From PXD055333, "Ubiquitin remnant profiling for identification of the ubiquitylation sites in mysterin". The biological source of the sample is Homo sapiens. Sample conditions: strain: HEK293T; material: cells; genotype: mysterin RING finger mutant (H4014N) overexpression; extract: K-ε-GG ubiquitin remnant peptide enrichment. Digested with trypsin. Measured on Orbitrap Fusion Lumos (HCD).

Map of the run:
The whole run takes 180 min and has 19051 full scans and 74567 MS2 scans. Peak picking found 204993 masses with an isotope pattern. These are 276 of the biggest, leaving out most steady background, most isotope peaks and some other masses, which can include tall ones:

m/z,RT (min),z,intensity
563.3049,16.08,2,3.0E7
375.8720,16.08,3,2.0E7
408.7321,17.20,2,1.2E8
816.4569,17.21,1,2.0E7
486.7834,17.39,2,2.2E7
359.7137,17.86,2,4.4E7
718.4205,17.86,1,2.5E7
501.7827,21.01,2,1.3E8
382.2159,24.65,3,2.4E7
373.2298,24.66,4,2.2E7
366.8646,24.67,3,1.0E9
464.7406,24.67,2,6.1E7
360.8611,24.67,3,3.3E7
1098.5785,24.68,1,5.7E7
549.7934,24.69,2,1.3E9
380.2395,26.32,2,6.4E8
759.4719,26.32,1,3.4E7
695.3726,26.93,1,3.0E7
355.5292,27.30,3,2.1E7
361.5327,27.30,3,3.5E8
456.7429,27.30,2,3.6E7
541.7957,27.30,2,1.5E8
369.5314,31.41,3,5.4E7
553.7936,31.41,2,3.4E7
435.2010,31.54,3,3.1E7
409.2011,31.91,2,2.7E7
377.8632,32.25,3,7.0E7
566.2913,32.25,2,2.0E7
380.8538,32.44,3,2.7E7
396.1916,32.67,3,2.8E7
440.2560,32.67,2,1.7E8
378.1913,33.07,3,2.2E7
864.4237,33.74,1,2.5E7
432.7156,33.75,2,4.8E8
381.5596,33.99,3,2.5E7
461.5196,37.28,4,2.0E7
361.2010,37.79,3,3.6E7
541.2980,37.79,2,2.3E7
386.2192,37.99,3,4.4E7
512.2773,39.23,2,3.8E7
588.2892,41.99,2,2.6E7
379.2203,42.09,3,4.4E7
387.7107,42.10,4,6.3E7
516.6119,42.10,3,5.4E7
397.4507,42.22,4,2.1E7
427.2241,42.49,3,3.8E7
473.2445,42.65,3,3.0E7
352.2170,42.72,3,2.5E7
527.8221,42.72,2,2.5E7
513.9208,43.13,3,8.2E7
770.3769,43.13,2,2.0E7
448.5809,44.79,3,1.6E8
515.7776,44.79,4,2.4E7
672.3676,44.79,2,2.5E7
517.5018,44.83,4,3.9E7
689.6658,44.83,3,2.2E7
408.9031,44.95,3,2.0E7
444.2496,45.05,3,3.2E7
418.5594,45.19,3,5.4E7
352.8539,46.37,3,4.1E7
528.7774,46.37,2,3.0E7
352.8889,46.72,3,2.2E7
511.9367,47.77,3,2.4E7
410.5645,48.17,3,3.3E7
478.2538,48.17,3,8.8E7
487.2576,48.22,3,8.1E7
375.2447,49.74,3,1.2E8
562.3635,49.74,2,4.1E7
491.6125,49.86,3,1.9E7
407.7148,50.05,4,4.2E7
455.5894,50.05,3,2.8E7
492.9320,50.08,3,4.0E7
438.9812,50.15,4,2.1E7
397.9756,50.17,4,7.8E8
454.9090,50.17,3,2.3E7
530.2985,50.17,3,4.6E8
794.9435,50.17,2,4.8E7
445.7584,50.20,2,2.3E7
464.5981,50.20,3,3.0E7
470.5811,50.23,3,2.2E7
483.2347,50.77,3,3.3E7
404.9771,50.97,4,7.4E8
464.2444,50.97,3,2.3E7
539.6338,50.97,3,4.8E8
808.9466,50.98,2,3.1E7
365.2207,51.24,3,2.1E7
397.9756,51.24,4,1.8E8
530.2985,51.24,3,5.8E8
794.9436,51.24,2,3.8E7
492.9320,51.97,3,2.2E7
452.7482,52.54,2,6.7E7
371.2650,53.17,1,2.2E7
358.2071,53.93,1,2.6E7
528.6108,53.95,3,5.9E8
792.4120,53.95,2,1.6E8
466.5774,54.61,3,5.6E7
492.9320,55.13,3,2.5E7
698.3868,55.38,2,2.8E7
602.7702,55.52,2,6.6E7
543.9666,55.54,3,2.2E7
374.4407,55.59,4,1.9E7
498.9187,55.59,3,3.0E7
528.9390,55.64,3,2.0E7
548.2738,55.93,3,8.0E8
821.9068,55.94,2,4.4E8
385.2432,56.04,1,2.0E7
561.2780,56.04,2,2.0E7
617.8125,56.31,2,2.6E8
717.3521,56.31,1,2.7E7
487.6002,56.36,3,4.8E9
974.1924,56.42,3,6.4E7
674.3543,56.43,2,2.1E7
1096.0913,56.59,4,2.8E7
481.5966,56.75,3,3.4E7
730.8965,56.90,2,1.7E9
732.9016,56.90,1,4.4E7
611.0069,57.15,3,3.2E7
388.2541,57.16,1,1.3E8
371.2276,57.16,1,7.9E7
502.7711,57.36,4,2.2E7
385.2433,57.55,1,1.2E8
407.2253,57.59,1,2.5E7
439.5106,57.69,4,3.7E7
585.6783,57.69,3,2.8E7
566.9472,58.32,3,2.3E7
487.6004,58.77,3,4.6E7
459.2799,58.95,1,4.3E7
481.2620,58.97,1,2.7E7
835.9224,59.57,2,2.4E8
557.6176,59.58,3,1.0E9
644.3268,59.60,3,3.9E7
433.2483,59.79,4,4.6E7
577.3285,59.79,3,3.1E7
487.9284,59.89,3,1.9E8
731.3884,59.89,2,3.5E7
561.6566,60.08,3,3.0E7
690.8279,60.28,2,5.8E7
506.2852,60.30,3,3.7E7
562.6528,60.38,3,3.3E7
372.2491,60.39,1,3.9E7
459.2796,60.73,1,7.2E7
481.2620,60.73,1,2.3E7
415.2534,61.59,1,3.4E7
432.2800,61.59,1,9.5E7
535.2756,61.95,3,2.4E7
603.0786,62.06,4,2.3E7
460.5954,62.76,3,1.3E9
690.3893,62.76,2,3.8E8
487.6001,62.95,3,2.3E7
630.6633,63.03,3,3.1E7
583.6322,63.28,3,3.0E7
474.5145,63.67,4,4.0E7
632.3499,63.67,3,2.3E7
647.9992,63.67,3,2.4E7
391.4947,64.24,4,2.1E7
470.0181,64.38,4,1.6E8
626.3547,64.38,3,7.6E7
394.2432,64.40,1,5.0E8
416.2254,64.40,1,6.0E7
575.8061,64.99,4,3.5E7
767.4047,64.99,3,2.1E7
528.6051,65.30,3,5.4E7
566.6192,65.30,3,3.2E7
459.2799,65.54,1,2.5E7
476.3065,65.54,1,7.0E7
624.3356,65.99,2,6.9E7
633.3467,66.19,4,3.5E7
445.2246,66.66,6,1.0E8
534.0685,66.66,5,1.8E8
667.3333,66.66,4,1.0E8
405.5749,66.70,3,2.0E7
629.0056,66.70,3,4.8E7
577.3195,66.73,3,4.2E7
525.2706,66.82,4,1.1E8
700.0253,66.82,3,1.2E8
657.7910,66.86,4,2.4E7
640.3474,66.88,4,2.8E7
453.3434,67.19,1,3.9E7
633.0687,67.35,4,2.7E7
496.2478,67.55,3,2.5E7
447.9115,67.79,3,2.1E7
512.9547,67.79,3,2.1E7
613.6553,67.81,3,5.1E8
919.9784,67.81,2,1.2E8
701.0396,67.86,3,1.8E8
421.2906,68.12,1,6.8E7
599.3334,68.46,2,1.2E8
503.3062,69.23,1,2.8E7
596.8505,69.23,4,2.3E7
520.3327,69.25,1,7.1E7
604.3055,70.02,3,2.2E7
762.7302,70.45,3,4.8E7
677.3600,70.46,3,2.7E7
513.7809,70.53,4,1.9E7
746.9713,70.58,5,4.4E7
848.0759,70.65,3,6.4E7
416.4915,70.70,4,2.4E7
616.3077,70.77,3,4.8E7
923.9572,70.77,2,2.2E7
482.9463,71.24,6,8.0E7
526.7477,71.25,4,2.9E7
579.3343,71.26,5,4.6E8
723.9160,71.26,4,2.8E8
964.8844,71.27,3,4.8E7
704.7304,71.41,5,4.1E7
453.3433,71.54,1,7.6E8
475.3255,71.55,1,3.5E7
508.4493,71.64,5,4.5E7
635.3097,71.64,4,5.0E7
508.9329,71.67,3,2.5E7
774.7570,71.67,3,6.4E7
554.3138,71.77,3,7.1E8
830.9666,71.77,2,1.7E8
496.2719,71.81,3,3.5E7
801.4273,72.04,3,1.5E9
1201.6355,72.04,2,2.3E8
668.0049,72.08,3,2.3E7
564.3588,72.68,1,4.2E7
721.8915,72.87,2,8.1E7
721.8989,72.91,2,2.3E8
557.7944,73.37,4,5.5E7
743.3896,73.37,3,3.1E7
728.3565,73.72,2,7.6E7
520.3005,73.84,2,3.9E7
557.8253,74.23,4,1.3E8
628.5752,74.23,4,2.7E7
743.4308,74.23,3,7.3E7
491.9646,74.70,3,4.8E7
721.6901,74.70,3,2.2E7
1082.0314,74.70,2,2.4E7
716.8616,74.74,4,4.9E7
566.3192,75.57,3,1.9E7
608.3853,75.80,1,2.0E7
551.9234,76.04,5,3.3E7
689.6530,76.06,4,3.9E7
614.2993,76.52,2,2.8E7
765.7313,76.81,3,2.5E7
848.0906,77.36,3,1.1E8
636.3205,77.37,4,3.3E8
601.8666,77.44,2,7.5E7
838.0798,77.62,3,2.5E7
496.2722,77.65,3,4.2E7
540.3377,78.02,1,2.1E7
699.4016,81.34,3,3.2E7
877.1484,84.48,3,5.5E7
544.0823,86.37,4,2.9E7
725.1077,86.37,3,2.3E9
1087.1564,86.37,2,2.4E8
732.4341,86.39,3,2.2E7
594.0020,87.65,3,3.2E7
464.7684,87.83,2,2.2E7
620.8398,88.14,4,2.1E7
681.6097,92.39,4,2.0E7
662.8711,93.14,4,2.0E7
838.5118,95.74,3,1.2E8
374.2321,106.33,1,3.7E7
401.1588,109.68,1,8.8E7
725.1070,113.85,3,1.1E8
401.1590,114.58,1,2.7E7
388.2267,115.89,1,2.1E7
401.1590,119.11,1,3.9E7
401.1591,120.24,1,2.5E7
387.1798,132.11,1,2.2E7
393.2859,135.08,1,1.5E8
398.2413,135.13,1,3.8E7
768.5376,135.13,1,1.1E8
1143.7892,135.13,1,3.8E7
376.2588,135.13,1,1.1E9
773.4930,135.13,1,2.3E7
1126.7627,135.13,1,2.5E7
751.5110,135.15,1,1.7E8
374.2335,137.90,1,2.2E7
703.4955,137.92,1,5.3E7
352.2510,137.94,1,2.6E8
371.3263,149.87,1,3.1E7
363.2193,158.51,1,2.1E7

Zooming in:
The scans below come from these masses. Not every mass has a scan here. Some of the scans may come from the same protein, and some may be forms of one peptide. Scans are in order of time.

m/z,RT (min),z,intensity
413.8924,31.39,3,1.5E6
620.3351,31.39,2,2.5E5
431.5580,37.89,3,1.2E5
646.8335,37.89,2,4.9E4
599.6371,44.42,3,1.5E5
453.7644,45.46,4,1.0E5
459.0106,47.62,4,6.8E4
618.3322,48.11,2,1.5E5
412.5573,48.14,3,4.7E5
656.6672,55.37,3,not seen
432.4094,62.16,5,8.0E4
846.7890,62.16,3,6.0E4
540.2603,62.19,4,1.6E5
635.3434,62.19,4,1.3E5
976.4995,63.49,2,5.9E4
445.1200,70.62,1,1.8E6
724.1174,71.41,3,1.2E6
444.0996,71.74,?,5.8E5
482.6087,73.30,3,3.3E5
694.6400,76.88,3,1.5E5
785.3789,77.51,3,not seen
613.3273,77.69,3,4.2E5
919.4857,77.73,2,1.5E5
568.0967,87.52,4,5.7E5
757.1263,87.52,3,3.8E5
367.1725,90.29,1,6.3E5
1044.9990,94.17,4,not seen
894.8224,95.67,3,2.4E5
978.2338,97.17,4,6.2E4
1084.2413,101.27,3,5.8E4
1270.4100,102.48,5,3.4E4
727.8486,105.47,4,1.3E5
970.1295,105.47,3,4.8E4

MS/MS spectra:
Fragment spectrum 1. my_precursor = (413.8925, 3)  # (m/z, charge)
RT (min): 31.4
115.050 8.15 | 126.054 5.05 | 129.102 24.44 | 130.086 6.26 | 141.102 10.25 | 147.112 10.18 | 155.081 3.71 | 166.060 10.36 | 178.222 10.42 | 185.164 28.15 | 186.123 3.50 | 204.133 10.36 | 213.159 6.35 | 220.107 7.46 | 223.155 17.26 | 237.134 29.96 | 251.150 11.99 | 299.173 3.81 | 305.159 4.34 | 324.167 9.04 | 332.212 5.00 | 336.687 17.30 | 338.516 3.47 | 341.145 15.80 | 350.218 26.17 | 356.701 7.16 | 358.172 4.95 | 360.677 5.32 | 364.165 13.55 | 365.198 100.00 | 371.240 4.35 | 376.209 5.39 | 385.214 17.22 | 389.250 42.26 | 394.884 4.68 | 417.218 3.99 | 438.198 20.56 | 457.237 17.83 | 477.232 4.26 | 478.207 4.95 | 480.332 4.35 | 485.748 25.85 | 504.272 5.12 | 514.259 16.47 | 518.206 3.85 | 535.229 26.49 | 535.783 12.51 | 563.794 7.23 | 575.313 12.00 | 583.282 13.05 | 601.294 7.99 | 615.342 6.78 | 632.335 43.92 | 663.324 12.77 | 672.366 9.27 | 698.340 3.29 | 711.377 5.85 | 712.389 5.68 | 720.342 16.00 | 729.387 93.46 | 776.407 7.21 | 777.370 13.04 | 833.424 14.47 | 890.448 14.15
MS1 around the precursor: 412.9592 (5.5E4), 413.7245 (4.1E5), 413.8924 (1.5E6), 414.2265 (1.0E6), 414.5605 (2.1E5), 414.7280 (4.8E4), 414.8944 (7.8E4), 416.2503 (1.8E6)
Matches: {"LVHIK[GG]GNC[Carbamidomethyl]GK": "99%"}
From: NEDD8 ultimate buster 1 (NUB1, Q9Y5A7)
Assigned peaks: 185.164 -> a2, 535.229 -> y5, 350.218 -> b3, 129.102 -> y1-18, 514.259 -> y8^2, 890.448 -> y7, 364.165 -> y3, 777.370 -> y6, 204.133 -> y2, 147.112 -> y1, 563.794 -> y9^2, 213.159 -> b2, 130.086 -> y1-17, 332.212 -> b3-18, 478.207 -> y4, 518.206 -> y5-17, 186.123 -> y2-18

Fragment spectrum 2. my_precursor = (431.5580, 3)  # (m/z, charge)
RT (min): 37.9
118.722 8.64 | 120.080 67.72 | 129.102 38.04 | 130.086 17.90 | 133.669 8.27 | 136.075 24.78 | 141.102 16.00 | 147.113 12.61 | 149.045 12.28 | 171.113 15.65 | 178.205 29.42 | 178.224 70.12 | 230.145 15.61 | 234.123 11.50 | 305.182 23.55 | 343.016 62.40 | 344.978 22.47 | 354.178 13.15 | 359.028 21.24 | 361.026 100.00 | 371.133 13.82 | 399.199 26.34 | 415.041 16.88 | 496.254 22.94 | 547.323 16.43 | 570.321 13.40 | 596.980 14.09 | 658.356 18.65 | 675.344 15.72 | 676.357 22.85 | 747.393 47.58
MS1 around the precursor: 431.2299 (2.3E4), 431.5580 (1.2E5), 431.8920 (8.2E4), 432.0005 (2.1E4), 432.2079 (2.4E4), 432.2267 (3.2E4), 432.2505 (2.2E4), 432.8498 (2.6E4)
Matches: {"LGNNFAEK[GG]GTK": "99%"}
From: Neuronal vesicle trafficking-associated protein 1 (NSG1, P42857)
Assigned peaks: 120.080 -> imm(F), 747.393 -> y6, 129.102 -> y1-18, 399.199 -> b4, 305.182 -> y3, 496.254 -> y8-17^2, 676.357 -> y5, 658.356 -> y5-18, 130.086 -> y1-17, 547.323 -> y4, 171.113 -> b2, 147.113 -> y1

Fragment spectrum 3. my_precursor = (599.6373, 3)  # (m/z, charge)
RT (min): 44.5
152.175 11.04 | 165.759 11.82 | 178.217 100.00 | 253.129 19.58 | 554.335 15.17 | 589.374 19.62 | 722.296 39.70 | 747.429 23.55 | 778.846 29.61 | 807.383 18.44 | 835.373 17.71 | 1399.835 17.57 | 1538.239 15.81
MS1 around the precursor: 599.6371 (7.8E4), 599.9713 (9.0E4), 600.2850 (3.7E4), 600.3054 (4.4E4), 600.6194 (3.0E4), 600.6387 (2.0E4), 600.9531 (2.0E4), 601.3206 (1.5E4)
Matches: {"RFEEC[Carbamidomethyl]ISQSAVK[GG]TK": "80%", "RFEEC[Carbamidomethyl]ISQSAVKTK[GG]": "5%"}
From: Mitofusin-2 (MFN2, O95140)
Assigned peaks, taking the likeliest candidate: 722.296 -> b5, 747.429 -> y6, 589.374 -> y4, 807.383 -> a6, 835.373 -> b6

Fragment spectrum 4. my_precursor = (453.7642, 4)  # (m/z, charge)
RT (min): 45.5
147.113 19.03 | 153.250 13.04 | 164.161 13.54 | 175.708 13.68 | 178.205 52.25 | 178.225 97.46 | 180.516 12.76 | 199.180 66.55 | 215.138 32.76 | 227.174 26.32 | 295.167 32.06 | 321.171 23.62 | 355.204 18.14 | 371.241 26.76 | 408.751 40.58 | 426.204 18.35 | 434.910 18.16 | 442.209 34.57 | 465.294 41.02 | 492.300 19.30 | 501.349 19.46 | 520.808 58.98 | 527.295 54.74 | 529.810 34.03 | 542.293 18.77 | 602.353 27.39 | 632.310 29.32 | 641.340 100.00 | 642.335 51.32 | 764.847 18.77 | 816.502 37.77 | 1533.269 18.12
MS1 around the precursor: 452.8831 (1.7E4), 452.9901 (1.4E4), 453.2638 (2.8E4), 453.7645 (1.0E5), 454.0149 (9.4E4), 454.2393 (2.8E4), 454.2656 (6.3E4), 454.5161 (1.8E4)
Matches: {"LRQENIELGEKLK[GG]K": "75%", "LRQENIELGEK[GG]LKK": "10%", "something else": "15%"}
From: Gamma-taxilin (TXLNG, Q9NUQ3)
Assigned peaks, taking the likeliest candidate: 641.340 -> b5, 520.808 -> y8-18^2, 527.295 -> b4, 465.294 -> y7^2, 408.751 -> y6^2, 816.502 -> y6, 529.810 -> y8^2, 371.241 -> y5-18^2, 321.171 -> b5^2, 147.113 -> y1

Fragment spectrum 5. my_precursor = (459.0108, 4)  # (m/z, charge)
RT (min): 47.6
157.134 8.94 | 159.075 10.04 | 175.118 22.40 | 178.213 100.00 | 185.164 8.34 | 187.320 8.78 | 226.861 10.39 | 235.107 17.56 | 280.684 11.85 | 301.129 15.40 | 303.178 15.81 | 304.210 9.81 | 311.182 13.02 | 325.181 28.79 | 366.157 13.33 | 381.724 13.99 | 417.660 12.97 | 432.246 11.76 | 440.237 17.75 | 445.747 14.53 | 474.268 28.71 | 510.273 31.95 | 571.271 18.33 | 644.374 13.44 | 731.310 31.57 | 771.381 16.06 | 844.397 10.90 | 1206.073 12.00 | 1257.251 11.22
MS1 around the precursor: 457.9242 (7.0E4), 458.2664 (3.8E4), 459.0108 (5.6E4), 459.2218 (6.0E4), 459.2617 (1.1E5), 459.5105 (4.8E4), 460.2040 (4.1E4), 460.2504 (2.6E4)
Matches: {"RLHNQLQELK[GG]GNIR": "90%"}
From: Kinesin-like protein KIFC1 (KIFC1, Q9BW19)
Assigned peaks: 510.273 -> b8^2, 325.181 -> b5^2, 175.118 -> y1, 445.747 -> b7^2, 381.724 -> b6^2

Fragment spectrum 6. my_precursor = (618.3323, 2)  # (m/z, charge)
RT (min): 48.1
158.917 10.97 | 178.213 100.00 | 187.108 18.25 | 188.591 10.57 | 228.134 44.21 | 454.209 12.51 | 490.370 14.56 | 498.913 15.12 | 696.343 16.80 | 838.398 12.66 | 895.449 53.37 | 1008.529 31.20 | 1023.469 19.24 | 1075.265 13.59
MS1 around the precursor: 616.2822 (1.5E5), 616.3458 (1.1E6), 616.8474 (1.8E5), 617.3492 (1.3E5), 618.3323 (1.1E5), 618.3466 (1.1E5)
Matches: {"LNLAQK[GG]C[Carbamidomethyl]FK": "98%"}
From: NEDD8 ultimate buster 1 (NUB1, Q9Y5A7)
Assigned peaks: 895.449 -> y6, 228.134 -> b2, 1008.529 -> y7, 696.343 -> y4, 454.209 -> y3

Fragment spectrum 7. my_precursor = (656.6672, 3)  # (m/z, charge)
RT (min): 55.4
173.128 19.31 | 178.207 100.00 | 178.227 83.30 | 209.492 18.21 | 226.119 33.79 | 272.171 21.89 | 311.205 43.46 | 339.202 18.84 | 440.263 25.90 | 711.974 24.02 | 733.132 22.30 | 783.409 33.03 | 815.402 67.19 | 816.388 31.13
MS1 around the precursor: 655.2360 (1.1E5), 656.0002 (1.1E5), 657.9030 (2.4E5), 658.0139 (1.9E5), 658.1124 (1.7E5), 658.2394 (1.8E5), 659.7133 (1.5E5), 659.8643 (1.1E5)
Matches: {"APGIPSGM[Oxidation]ETLK[GG]DTPAPR": "60%", "something else": "40%"}
From: Sulfotransferase 1A1 (SULT1A1, P50225), if the peptide is right
Assigned peaks: 815.402 -> y14^2, 226.119 -> b3, 440.263 -> y4, 272.171 -> y2, 339.202 -> b4

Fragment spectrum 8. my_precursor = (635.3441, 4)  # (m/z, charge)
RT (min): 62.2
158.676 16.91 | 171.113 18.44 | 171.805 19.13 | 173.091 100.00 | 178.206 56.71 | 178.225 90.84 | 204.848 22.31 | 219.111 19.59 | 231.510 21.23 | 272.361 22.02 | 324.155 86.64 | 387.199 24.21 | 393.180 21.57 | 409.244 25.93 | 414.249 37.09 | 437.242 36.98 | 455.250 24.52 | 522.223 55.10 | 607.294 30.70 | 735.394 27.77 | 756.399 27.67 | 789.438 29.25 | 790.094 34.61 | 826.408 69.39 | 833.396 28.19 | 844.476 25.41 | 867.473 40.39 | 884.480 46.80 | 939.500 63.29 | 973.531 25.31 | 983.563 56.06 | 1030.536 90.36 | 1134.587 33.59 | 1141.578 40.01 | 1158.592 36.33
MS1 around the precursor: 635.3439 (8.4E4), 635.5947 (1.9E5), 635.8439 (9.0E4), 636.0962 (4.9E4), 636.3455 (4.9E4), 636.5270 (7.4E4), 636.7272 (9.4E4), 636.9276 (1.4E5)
Matches: {"TAVSGIRPENLK[GG]QGEELEVVQK": "90%"}
From: RNA exonuclease 4 (REXO4, Q9GZR2)
Assigned peaks: 173.091 -> b2, 1030.536 -> y9, 1141.578 -> y10-17, 1158.592 -> y10, 789.438 -> y20^3, 756.399 -> y19^3, 844.476 -> y7, 973.531 -> y8

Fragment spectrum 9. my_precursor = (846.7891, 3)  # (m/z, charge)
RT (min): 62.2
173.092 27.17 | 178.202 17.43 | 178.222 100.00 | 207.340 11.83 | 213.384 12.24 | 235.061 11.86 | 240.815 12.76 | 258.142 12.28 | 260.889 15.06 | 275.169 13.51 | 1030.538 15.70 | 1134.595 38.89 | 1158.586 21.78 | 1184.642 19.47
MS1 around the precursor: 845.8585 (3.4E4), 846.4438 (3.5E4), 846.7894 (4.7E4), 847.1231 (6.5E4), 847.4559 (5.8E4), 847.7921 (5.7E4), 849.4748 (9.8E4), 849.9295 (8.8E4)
Same neutral mass as scan 8, at another charge and at about the same time. The peaks in common include that scan's b2, y9 and y10.
Matches: {"TAVSGIRPENLK[GG]QGEELEVVQK": "60%", "something else": "40%"}
From: RNA exonuclease 4 (REXO4, Q9GZR2), if the peptide is right
Assigned peaks: 173.092 -> b2, 1158.586 -> y10, 1030.538 -> y9, 275.169 -> y2, 258.142 -> y2-17

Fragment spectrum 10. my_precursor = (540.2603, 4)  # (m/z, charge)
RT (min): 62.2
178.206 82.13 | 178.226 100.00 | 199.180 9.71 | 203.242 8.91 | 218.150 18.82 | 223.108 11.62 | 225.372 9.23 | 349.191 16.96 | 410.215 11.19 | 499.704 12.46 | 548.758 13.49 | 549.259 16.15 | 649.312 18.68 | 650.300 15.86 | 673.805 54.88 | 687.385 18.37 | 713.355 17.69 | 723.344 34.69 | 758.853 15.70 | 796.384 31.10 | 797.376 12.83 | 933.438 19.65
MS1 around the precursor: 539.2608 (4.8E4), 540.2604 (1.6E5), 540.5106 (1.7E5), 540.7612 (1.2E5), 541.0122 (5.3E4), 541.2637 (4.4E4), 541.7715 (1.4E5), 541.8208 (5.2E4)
Matches: {"NAK[GG]DVAVSYYHFYHMAK": "99%"}
From: Sulfotransferase 1A1 (SULT1A1, P50225) (or a close relative)
Assigned peaks: 673.805 -> y10^2, 723.344 -> y11^2, 796.384 -> y6, 933.438 -> y7, 218.150 -> y2, 649.312 -> y5, 713.355 -> b6, 349.191 -> y3, 549.259 -> y8^2 isotope, 758.853 -> y12^2, 548.758 -> y8^2, 410.215 -> b3-18

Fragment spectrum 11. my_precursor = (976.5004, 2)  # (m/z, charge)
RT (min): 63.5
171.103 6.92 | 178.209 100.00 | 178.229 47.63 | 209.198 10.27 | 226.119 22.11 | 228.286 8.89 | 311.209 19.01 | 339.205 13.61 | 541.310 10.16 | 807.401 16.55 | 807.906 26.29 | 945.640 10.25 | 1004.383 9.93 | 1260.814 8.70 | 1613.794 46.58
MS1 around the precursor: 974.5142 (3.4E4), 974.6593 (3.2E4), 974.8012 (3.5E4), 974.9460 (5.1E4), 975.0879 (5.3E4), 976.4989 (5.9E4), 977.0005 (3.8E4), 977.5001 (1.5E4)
Matches: {"APGIPSGMETLK[GG]DTPAPR": "60%", "something else": "40%"}
From: Sulfotransferase 1A1 (SULT1A1, P50225), if the peptide is right
Assigned peaks: 1613.794 -> y14, 807.906 -> y14^2 isotope, 226.119 -> b3, 311.209 -> a4, 807.401 -> y14^2, 339.205 -> b4, 541.310 -> y5

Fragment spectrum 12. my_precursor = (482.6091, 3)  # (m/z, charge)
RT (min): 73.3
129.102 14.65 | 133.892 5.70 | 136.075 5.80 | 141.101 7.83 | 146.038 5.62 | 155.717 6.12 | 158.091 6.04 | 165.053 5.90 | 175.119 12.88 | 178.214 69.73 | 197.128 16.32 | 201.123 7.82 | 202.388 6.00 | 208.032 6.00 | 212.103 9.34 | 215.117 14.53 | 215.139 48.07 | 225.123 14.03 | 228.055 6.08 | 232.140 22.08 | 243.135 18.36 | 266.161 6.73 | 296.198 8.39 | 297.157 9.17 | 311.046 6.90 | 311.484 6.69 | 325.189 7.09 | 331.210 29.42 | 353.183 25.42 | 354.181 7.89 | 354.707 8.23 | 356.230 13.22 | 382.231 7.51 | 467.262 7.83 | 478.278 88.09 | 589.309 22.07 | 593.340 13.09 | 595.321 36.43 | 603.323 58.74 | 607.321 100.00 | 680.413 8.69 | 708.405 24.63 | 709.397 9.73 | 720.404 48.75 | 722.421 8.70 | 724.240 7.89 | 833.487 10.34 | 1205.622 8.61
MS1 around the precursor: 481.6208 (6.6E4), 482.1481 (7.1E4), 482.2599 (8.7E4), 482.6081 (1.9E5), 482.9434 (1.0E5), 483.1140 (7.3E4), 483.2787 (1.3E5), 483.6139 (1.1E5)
Matches: {"EIQK[GG]ILEFVGR": "99%"}
From: Sulfotransferase 1A1 (SULT1A1, P50225) (or a close relative)
Assigned peaks: 607.321 -> y5, 478.278 -> y4, 720.404 -> y6, 215.139 -> a2, 595.321 -> b4-18, 331.210 -> y3, 353.183 -> b3-18, 708.405 -> b5-18, 232.140 -> y2, 589.309 -> y5-18, 243.135 -> b2, 215.117 -> y2-17, 225.123 -> b2-18, 356.230 -> int(K[GG]I), 593.340 -> y9-18^2, 175.119 -> y1, 833.487 -> y7, 354.707 -> b5-18^2, 158.091 -> y1-17

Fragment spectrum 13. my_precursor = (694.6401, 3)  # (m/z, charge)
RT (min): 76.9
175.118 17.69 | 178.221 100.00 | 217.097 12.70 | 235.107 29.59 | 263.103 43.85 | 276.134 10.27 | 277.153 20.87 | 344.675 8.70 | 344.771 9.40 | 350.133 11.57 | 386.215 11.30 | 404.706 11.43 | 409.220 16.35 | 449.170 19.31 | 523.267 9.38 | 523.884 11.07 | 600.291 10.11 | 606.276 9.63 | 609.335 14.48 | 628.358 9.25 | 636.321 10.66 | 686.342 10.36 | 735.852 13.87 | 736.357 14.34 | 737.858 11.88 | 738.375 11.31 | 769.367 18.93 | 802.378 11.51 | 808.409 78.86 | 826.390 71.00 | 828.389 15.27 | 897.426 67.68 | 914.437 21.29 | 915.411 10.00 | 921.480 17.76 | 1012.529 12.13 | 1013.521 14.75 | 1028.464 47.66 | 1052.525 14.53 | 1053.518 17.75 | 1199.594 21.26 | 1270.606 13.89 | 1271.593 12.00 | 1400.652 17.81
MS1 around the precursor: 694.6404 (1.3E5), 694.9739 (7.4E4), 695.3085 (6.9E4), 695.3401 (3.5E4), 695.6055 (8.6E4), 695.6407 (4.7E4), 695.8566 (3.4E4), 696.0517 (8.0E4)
Matches: {"FDADYAEK[GG]MAGC[Carbamidomethyl]SLSFR": "99%"}
From: Sulfotransferase 1A1 (SULT1A1, P50225) (or a close relative)
Assigned peaks: 826.390 -> y7, 897.426 -> y8, 1028.464 -> y9, 263.103 -> b2, 235.107 -> a2, 449.170 -> b4, 769.367 -> y6, 175.118 -> y1, 409.220 -> y3, 609.335 -> y5, 736.357 -> y12^2 isotope, 1270.606 -> y10, 735.852 -> y12^2, 350.133 -> int(ADY)

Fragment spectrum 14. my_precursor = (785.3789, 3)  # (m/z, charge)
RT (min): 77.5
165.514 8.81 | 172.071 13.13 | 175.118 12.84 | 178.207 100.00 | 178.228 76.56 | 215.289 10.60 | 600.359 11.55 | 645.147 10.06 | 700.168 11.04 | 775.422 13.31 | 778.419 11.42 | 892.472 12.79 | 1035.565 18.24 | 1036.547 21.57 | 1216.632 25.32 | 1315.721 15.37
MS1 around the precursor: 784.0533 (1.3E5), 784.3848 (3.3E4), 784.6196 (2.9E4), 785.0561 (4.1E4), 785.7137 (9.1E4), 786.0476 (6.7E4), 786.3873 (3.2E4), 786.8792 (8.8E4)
Matches: {"GNYSTDQLC[Carbamidomethyl]VLDNVK[GG]MNLR": "90%"}
From: HEAT repeat-containing protein 3 (HEATR3, Q7Z4Q2)
Assigned peaks: 1216.632 -> y9, 1315.721 -> y10, 775.422 -> y5, 172.071 -> b2, 175.118 -> y1

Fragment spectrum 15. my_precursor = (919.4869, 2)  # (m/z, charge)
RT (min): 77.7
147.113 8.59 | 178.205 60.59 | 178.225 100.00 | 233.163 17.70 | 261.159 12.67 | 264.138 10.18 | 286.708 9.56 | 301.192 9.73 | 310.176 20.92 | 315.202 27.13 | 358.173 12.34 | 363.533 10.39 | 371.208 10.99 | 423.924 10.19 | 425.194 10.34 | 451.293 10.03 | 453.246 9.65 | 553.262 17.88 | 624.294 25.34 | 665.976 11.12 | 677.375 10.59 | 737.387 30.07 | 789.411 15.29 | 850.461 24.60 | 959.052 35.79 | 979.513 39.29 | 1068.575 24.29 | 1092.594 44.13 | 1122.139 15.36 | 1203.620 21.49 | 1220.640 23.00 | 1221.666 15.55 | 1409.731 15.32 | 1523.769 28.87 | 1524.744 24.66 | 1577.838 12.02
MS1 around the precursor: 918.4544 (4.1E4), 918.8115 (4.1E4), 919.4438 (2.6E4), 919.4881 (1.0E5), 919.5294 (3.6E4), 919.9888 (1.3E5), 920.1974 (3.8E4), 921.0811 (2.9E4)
Matches: {"FIDK[GG]QLELLAQDYK": "99%"}
From: Mitofusin-2 (MFN2, O95140)
Assigned peaks: 1092.594 -> y9, 979.513 -> y8, 737.387 -> y6, 624.294 -> y5, 850.461 -> y7, 1220.640 -> y10, 1203.620 -> y10-17, 310.176 -> y2, 553.262 -> y4, 233.163 -> a2, 789.411 -> y12^2, 261.159 -> b2, 358.173 -> b3-18, 1577.838 -> y12, 147.113 -> y1

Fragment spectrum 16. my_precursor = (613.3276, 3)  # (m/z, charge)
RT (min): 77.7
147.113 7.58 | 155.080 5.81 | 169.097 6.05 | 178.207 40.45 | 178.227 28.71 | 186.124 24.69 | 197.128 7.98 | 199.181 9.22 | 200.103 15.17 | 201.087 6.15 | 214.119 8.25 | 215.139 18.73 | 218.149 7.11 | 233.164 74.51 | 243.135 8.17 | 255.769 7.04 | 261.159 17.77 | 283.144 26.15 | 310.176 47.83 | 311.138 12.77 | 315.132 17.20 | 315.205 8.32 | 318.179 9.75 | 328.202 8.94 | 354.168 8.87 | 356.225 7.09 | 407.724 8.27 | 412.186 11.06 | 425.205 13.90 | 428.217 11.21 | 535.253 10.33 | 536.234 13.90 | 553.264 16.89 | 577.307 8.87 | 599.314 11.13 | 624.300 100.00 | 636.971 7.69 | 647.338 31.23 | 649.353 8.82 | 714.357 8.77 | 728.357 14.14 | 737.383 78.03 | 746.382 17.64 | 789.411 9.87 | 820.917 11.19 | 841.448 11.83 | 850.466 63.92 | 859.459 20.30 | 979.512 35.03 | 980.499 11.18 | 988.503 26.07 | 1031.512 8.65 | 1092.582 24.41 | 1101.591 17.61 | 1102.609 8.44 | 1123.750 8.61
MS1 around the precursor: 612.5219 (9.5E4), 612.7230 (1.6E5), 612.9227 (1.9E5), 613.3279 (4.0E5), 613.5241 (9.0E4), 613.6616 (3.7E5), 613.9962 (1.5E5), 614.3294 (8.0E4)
Same neutral mass as scan 15, in a different charge state and at about the same time. Recurring here: that scan's y2, y4, y5, y6, y7, y8, y9 and y12^2.
Matches: {"FIDK[GG]QLELLAQDYK": "99%"}
From: Mitofusin-2 (MFN2, O95140)
Assigned peaks: 624.300 -> y5, 737.383 -> y6, 233.164 -> a2, 850.466 -> y7, 310.176 -> y2, 979.512 -> y8, 988.503 -> b7, 1092.582 -> y9, 859.459 -> b6, 215.139 -> int(LE-28), 261.159 -> b2, 746.382 -> b5, 1101.591 -> b8, 553.264 -> y4, 200.103 -> int(AQ), 425.205 -> y3, 536.234 -> y4-17, 841.448 -> b6-18, 428.217 -> int(LAQD), 599.314 -> int(IDK[GG]Q), 535.253 -> y4-18, 789.411 -> y12^2, 243.135 -> int(LE), 147.113 -> y1

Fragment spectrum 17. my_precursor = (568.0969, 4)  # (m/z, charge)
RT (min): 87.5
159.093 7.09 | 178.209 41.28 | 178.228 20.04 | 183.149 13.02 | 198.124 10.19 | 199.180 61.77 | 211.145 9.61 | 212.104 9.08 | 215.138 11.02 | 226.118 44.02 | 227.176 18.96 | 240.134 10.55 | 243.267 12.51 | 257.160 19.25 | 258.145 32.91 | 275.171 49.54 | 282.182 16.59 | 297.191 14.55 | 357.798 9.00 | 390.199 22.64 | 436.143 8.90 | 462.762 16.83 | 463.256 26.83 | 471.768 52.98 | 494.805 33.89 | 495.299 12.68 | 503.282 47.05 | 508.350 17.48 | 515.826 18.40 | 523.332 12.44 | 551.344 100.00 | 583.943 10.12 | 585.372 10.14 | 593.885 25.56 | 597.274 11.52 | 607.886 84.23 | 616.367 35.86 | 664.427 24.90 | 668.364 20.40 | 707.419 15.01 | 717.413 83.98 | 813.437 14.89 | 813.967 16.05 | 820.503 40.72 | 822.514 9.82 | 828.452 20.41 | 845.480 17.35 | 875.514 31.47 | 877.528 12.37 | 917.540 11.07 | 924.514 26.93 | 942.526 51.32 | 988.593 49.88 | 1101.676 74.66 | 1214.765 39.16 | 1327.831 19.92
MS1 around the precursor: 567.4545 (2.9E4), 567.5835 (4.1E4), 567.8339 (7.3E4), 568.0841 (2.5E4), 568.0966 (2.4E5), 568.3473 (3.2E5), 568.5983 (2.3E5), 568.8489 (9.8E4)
Matches: {"LLK[GG]THLPLALLPQTLLDQK": "99%"}
From: Sulfotransferase 1A1 (SULT1A1, P50225) (or a close relative)
Assigned peaks: 551.344 -> b9^2, 607.886 -> b10^2, 717.413 -> y6, 1101.676 -> b9, 199.180 -> a2, 471.768 -> y8^2, 942.526 -> y8, 275.171 -> y2, 503.282 -> y4, 226.118 -> int(PQ), 820.503 -> b6, 1214.765 -> b10, 616.367 -> y5, 258.145 -> y2-17, 924.514 -> y8-18, 463.256 -> y8-17^2, 664.427 -> b11^2, 390.199 -> y3, 828.452 -> y7-17, 668.364 -> int(PQTLLD), 257.160 -> y2-18, 227.176 -> b2, 515.826 -> b8^2, 508.350 -> int(PLALL), 845.480 -> y7, 462.762 -> y8-18^2, 282.182 -> int(PLA), 707.419 -> b5, 183.149 -> int(LP-28), 215.138 -> int(TL), 198.124 -> int(PQ-28), 211.145 -> int(LP)

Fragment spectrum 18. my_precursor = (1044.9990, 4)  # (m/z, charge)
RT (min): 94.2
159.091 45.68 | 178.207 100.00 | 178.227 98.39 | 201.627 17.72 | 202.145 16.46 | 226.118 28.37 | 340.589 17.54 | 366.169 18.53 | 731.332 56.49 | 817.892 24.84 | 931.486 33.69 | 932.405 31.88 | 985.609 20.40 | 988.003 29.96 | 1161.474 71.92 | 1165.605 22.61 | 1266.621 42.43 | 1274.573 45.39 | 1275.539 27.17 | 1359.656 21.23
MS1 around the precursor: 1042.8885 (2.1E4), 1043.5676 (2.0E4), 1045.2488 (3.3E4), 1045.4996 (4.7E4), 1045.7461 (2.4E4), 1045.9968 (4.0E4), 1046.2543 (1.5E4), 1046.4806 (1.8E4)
Matches: {"FLK[GG]GMGYSTHAAQQILLSNPQMWWLNDSNPETDNR": "60%", "something else": "40%"}
From: a variant or close relative of NEDD8 ultimate buster 1 (NUB1, Q9Y5A7), if the peptide is right
Assigned peaks: 1161.474 -> y10, 731.332 -> y6, 159.091 -> imm(W), 932.405 -> y8, 817.892 -> b14^2, 366.169 -> y6^2

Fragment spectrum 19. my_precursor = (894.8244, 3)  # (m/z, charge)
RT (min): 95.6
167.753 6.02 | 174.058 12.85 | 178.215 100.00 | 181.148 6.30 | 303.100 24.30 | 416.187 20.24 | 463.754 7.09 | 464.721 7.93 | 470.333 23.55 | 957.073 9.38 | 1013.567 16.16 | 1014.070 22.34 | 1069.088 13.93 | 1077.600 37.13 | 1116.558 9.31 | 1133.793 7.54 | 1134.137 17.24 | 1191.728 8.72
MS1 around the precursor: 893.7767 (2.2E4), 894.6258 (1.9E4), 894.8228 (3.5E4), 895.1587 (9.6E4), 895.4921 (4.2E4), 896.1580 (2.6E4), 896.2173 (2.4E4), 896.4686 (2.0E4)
Matches: {"[Acetyl]-MELIQDTSRPPLEYVK[GG]GVPLIK": "90%"}
From: Sulfotransferase 1A1 (SULT1A1, P50225) (or a close relative)
Assigned peaks: 1077.600 -> y18^2, 303.100 -> b2, 470.333 -> y4, 1014.070 -> y17^2 isotope, 416.187 -> b3, 1134.137 -> y19^2, 1013.567 -> y17^2, 1069.088 -> y18-17^2, 174.058 -> b1

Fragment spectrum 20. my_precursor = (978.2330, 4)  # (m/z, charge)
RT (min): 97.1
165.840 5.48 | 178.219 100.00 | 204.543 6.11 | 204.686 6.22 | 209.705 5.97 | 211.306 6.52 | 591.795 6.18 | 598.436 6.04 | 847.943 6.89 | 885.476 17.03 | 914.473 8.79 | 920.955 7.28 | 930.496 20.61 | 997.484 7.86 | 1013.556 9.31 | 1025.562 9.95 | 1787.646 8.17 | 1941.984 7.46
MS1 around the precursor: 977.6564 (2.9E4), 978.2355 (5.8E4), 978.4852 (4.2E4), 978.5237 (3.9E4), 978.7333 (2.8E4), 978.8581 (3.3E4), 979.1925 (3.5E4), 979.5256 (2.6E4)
Matches: no confident match

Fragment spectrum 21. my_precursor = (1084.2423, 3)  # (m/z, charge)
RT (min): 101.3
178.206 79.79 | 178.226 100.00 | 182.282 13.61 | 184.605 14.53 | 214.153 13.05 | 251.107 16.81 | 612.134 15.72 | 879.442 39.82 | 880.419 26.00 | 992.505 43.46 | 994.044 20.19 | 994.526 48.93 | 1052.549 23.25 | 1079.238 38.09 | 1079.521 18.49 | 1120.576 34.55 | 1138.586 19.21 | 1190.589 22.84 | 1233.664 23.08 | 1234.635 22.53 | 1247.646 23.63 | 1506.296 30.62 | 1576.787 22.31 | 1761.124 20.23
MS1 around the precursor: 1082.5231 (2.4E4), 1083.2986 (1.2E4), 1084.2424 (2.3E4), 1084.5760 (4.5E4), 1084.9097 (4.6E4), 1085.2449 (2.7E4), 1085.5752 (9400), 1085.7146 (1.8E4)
Matches: {"QLFK[GG]ELYIDPSKVDNLLQLGFTAQEAR": "45%", "QLFKELYIDPSK[GG]VDNLLQLGFTAQEAR": "10%", "something else": "45%"}
From: NEDD8 ultimate buster 1 (NUB1, Q9Y5A7), if the peptide is right
Assigned peaks, taking the likeliest candidate: 992.505 -> y9, 879.442 -> y8, 1120.576 -> y10, 1247.646 -> b9-17, 1233.664 -> y11, 994.044 -> y18^2, 214.153 -> a2

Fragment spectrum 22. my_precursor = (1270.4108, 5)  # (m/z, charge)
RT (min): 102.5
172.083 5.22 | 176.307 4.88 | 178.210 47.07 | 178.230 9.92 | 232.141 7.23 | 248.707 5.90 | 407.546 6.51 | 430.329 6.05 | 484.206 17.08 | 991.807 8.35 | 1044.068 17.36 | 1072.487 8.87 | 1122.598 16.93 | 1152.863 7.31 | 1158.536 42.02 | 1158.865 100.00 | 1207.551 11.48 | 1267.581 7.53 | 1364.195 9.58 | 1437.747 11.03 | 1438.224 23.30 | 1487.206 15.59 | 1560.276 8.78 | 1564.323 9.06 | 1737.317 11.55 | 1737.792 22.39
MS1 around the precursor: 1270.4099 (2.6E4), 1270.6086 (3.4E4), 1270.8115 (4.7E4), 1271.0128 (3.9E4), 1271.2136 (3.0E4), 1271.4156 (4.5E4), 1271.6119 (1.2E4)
Matches: unidentified

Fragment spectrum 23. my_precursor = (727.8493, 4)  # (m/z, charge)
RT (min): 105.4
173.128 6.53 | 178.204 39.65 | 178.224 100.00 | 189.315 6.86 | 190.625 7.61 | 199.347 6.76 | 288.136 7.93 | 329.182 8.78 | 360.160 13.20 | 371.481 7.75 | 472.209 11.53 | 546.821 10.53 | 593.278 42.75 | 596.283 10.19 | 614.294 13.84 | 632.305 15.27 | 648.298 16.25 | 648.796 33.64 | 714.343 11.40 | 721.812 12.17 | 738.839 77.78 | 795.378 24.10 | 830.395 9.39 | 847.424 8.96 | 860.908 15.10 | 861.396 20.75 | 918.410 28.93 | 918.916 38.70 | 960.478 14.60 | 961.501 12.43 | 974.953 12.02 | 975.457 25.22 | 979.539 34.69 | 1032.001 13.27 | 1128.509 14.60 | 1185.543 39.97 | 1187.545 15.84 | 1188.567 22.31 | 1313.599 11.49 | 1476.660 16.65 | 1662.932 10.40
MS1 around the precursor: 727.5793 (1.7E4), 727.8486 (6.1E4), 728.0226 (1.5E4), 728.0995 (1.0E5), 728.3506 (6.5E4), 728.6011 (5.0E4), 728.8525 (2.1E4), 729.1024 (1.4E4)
Matches: {"SGTTWVSQILDMIYQGGDLEK[GG]C[Carbamidomethyl]HR": "90%"}
From: Sulfotransferase 1A1 (SULT1A1, P50225) (or a close relative)
Assigned peaks: 738.839 -> y11^2, 593.278 -> y9^2, 1185.543 -> y9, 918.916 -> y14^2 isotope, 648.796 -> y10-17^2, 918.410 -> y14^2, 975.457 -> y15^2 isotope, 795.378 -> y12^2, 1476.660 -> y11, 648.298 -> y10-18^2, 632.305 -> b6, 860.908 -> y13^2, 960.478 -> b9, 1128.509 -> y8, 614.294 -> b6-18, 360.160 -> int(LDM), 974.953 -> y15^2, 472.209 -> y3, 1313.599 -> y10, 714.343 -> y4, 329.182 -> int(SQI), 288.136 -> int(TW)

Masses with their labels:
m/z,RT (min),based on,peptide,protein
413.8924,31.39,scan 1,LVHIK[GG]GNC[Carbamidomethyl]GK,NUB1
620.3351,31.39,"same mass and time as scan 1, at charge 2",LVHIK[GG]GNC[Carbamidomethyl]GK,NUB1
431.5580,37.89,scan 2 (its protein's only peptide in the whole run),LGNNFAEK[GG]GTK,NSG1 (rests on one peptide)
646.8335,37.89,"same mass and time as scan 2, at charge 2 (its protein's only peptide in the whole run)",LGNNFAEK[GG]GTK,NSG1 (rests on one peptide)
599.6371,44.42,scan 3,RFEEC[Carbamidomethyl]ISQSAVK[GG]TK (site uncertain),MFN2
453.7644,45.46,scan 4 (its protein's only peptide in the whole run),LRQENIELGEKLK[GG]K (site uncertain),TXLNG (rests on one peptide)
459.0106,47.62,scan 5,RLHNQLQELK[GG]GNIR,KIFC1
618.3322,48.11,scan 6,LNLAQK[GG]C[Carbamidomethyl]FK,NUB1
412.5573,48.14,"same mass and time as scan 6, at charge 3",LNLAQK[GG]C[Carbamidomethyl]FK,NUB1
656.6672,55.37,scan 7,APGIPSGM[Oxidation]ETLK[GG]DTPAPR (uncertain),"SULT1A1, if the peptide is right"
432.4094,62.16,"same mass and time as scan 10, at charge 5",NAK[GG]DVAVSYYHFYHMAK,SULT1A1 (or a close relative)
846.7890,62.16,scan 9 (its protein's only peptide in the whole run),TAVSGIRPENLK[GG]QGEELEVVQK (uncertain),"REXO4, if the peptide is right (rests on one peptide)"
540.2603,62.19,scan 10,NAK[GG]DVAVSYYHFYHMAK,SULT1A1 (or a close relative)
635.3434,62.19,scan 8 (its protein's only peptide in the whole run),TAVSGIRPENLK[GG]QGEELEVVQK,REXO4 (rests on one peptide)
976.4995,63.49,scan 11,APGIPSGMETLK[GG]DTPAPR (uncertain),"SULT1A1, if the peptide is right"
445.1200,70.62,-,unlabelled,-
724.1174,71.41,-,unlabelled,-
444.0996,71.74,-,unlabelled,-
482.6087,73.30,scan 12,EIQK[GG]ILEFVGR,SULT1A1 (or a close relative)
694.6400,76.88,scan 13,FDADYAEK[GG]MAGC[Carbamidomethyl]SLSFR,SULT1A1 (or a close relative)
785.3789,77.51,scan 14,GNYSTDQLC[Carbamidomethyl]VLDNVK[GG]MNLR,HEATR3
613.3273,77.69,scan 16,FIDK[GG]QLELLAQDYK,MFN2
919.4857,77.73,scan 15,FIDK[GG]QLELLAQDYK,MFN2
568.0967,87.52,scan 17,LLK[GG]THLPLALLPQTLLDQK,SULT1A1 (or a close relative)
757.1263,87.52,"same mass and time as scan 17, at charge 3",LLK[GG]THLPLALLPQTLLDQK,SULT1A1 (or a close relative)
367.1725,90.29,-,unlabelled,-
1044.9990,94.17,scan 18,FLK[GG]GMGYSTHAAQQILLSNPQMWWLNDSNPETDNR (uncertain),"a variant or close relative of NUB1, if the peptide is right"
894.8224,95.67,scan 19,[Acetyl]-MELIQDTSRPPLEYVK[GG]GVPLIK,SULT1A1 (or a close relative)
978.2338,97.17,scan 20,unlabelled,-
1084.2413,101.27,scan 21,QLFK[GG]ELYIDPSKVDNLLQLGFTAQEAR (only a guess),"NUB1, if the peptide is right"
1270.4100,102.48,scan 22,unlabelled,-
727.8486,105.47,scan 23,SGTTWVSQILDMIYQGGDLEK[GG]C[Carbamidomethyl]HR,SULT1A1 (or a close relative)
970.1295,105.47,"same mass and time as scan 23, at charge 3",SGTTWVSQILDMIYQGGDLEK[GG]C[Carbamidomethyl]HR,SULT1A1 (or a close relative)

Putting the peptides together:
- Scans 1 and 6: 2 peptides of NEDD8 ultimate buster 1 (NUB1, Q9Y5A7). These scans cover residues 307-315 and 325-334 of its 615 residues. Scans 18 and 21 may belong here too.
- Scans 3, 15 and 16: 2 peptides of Mitofusin-2 (MFN2, O95140). These scans cover residues 344-357 and 403-416 of its 757 residues.
- Scans 10, 12, 13, 17, 19 and 23: 6 peptides of Sulfotransferase 1A1 (SULT1A1, P50225). These scans cover residues 1-22, 49-72, 104-122, 131-147, 203-213 and 276-292 of its 295 residues. Each could also come from a close relative. Scans 7 and 11 may belong here too.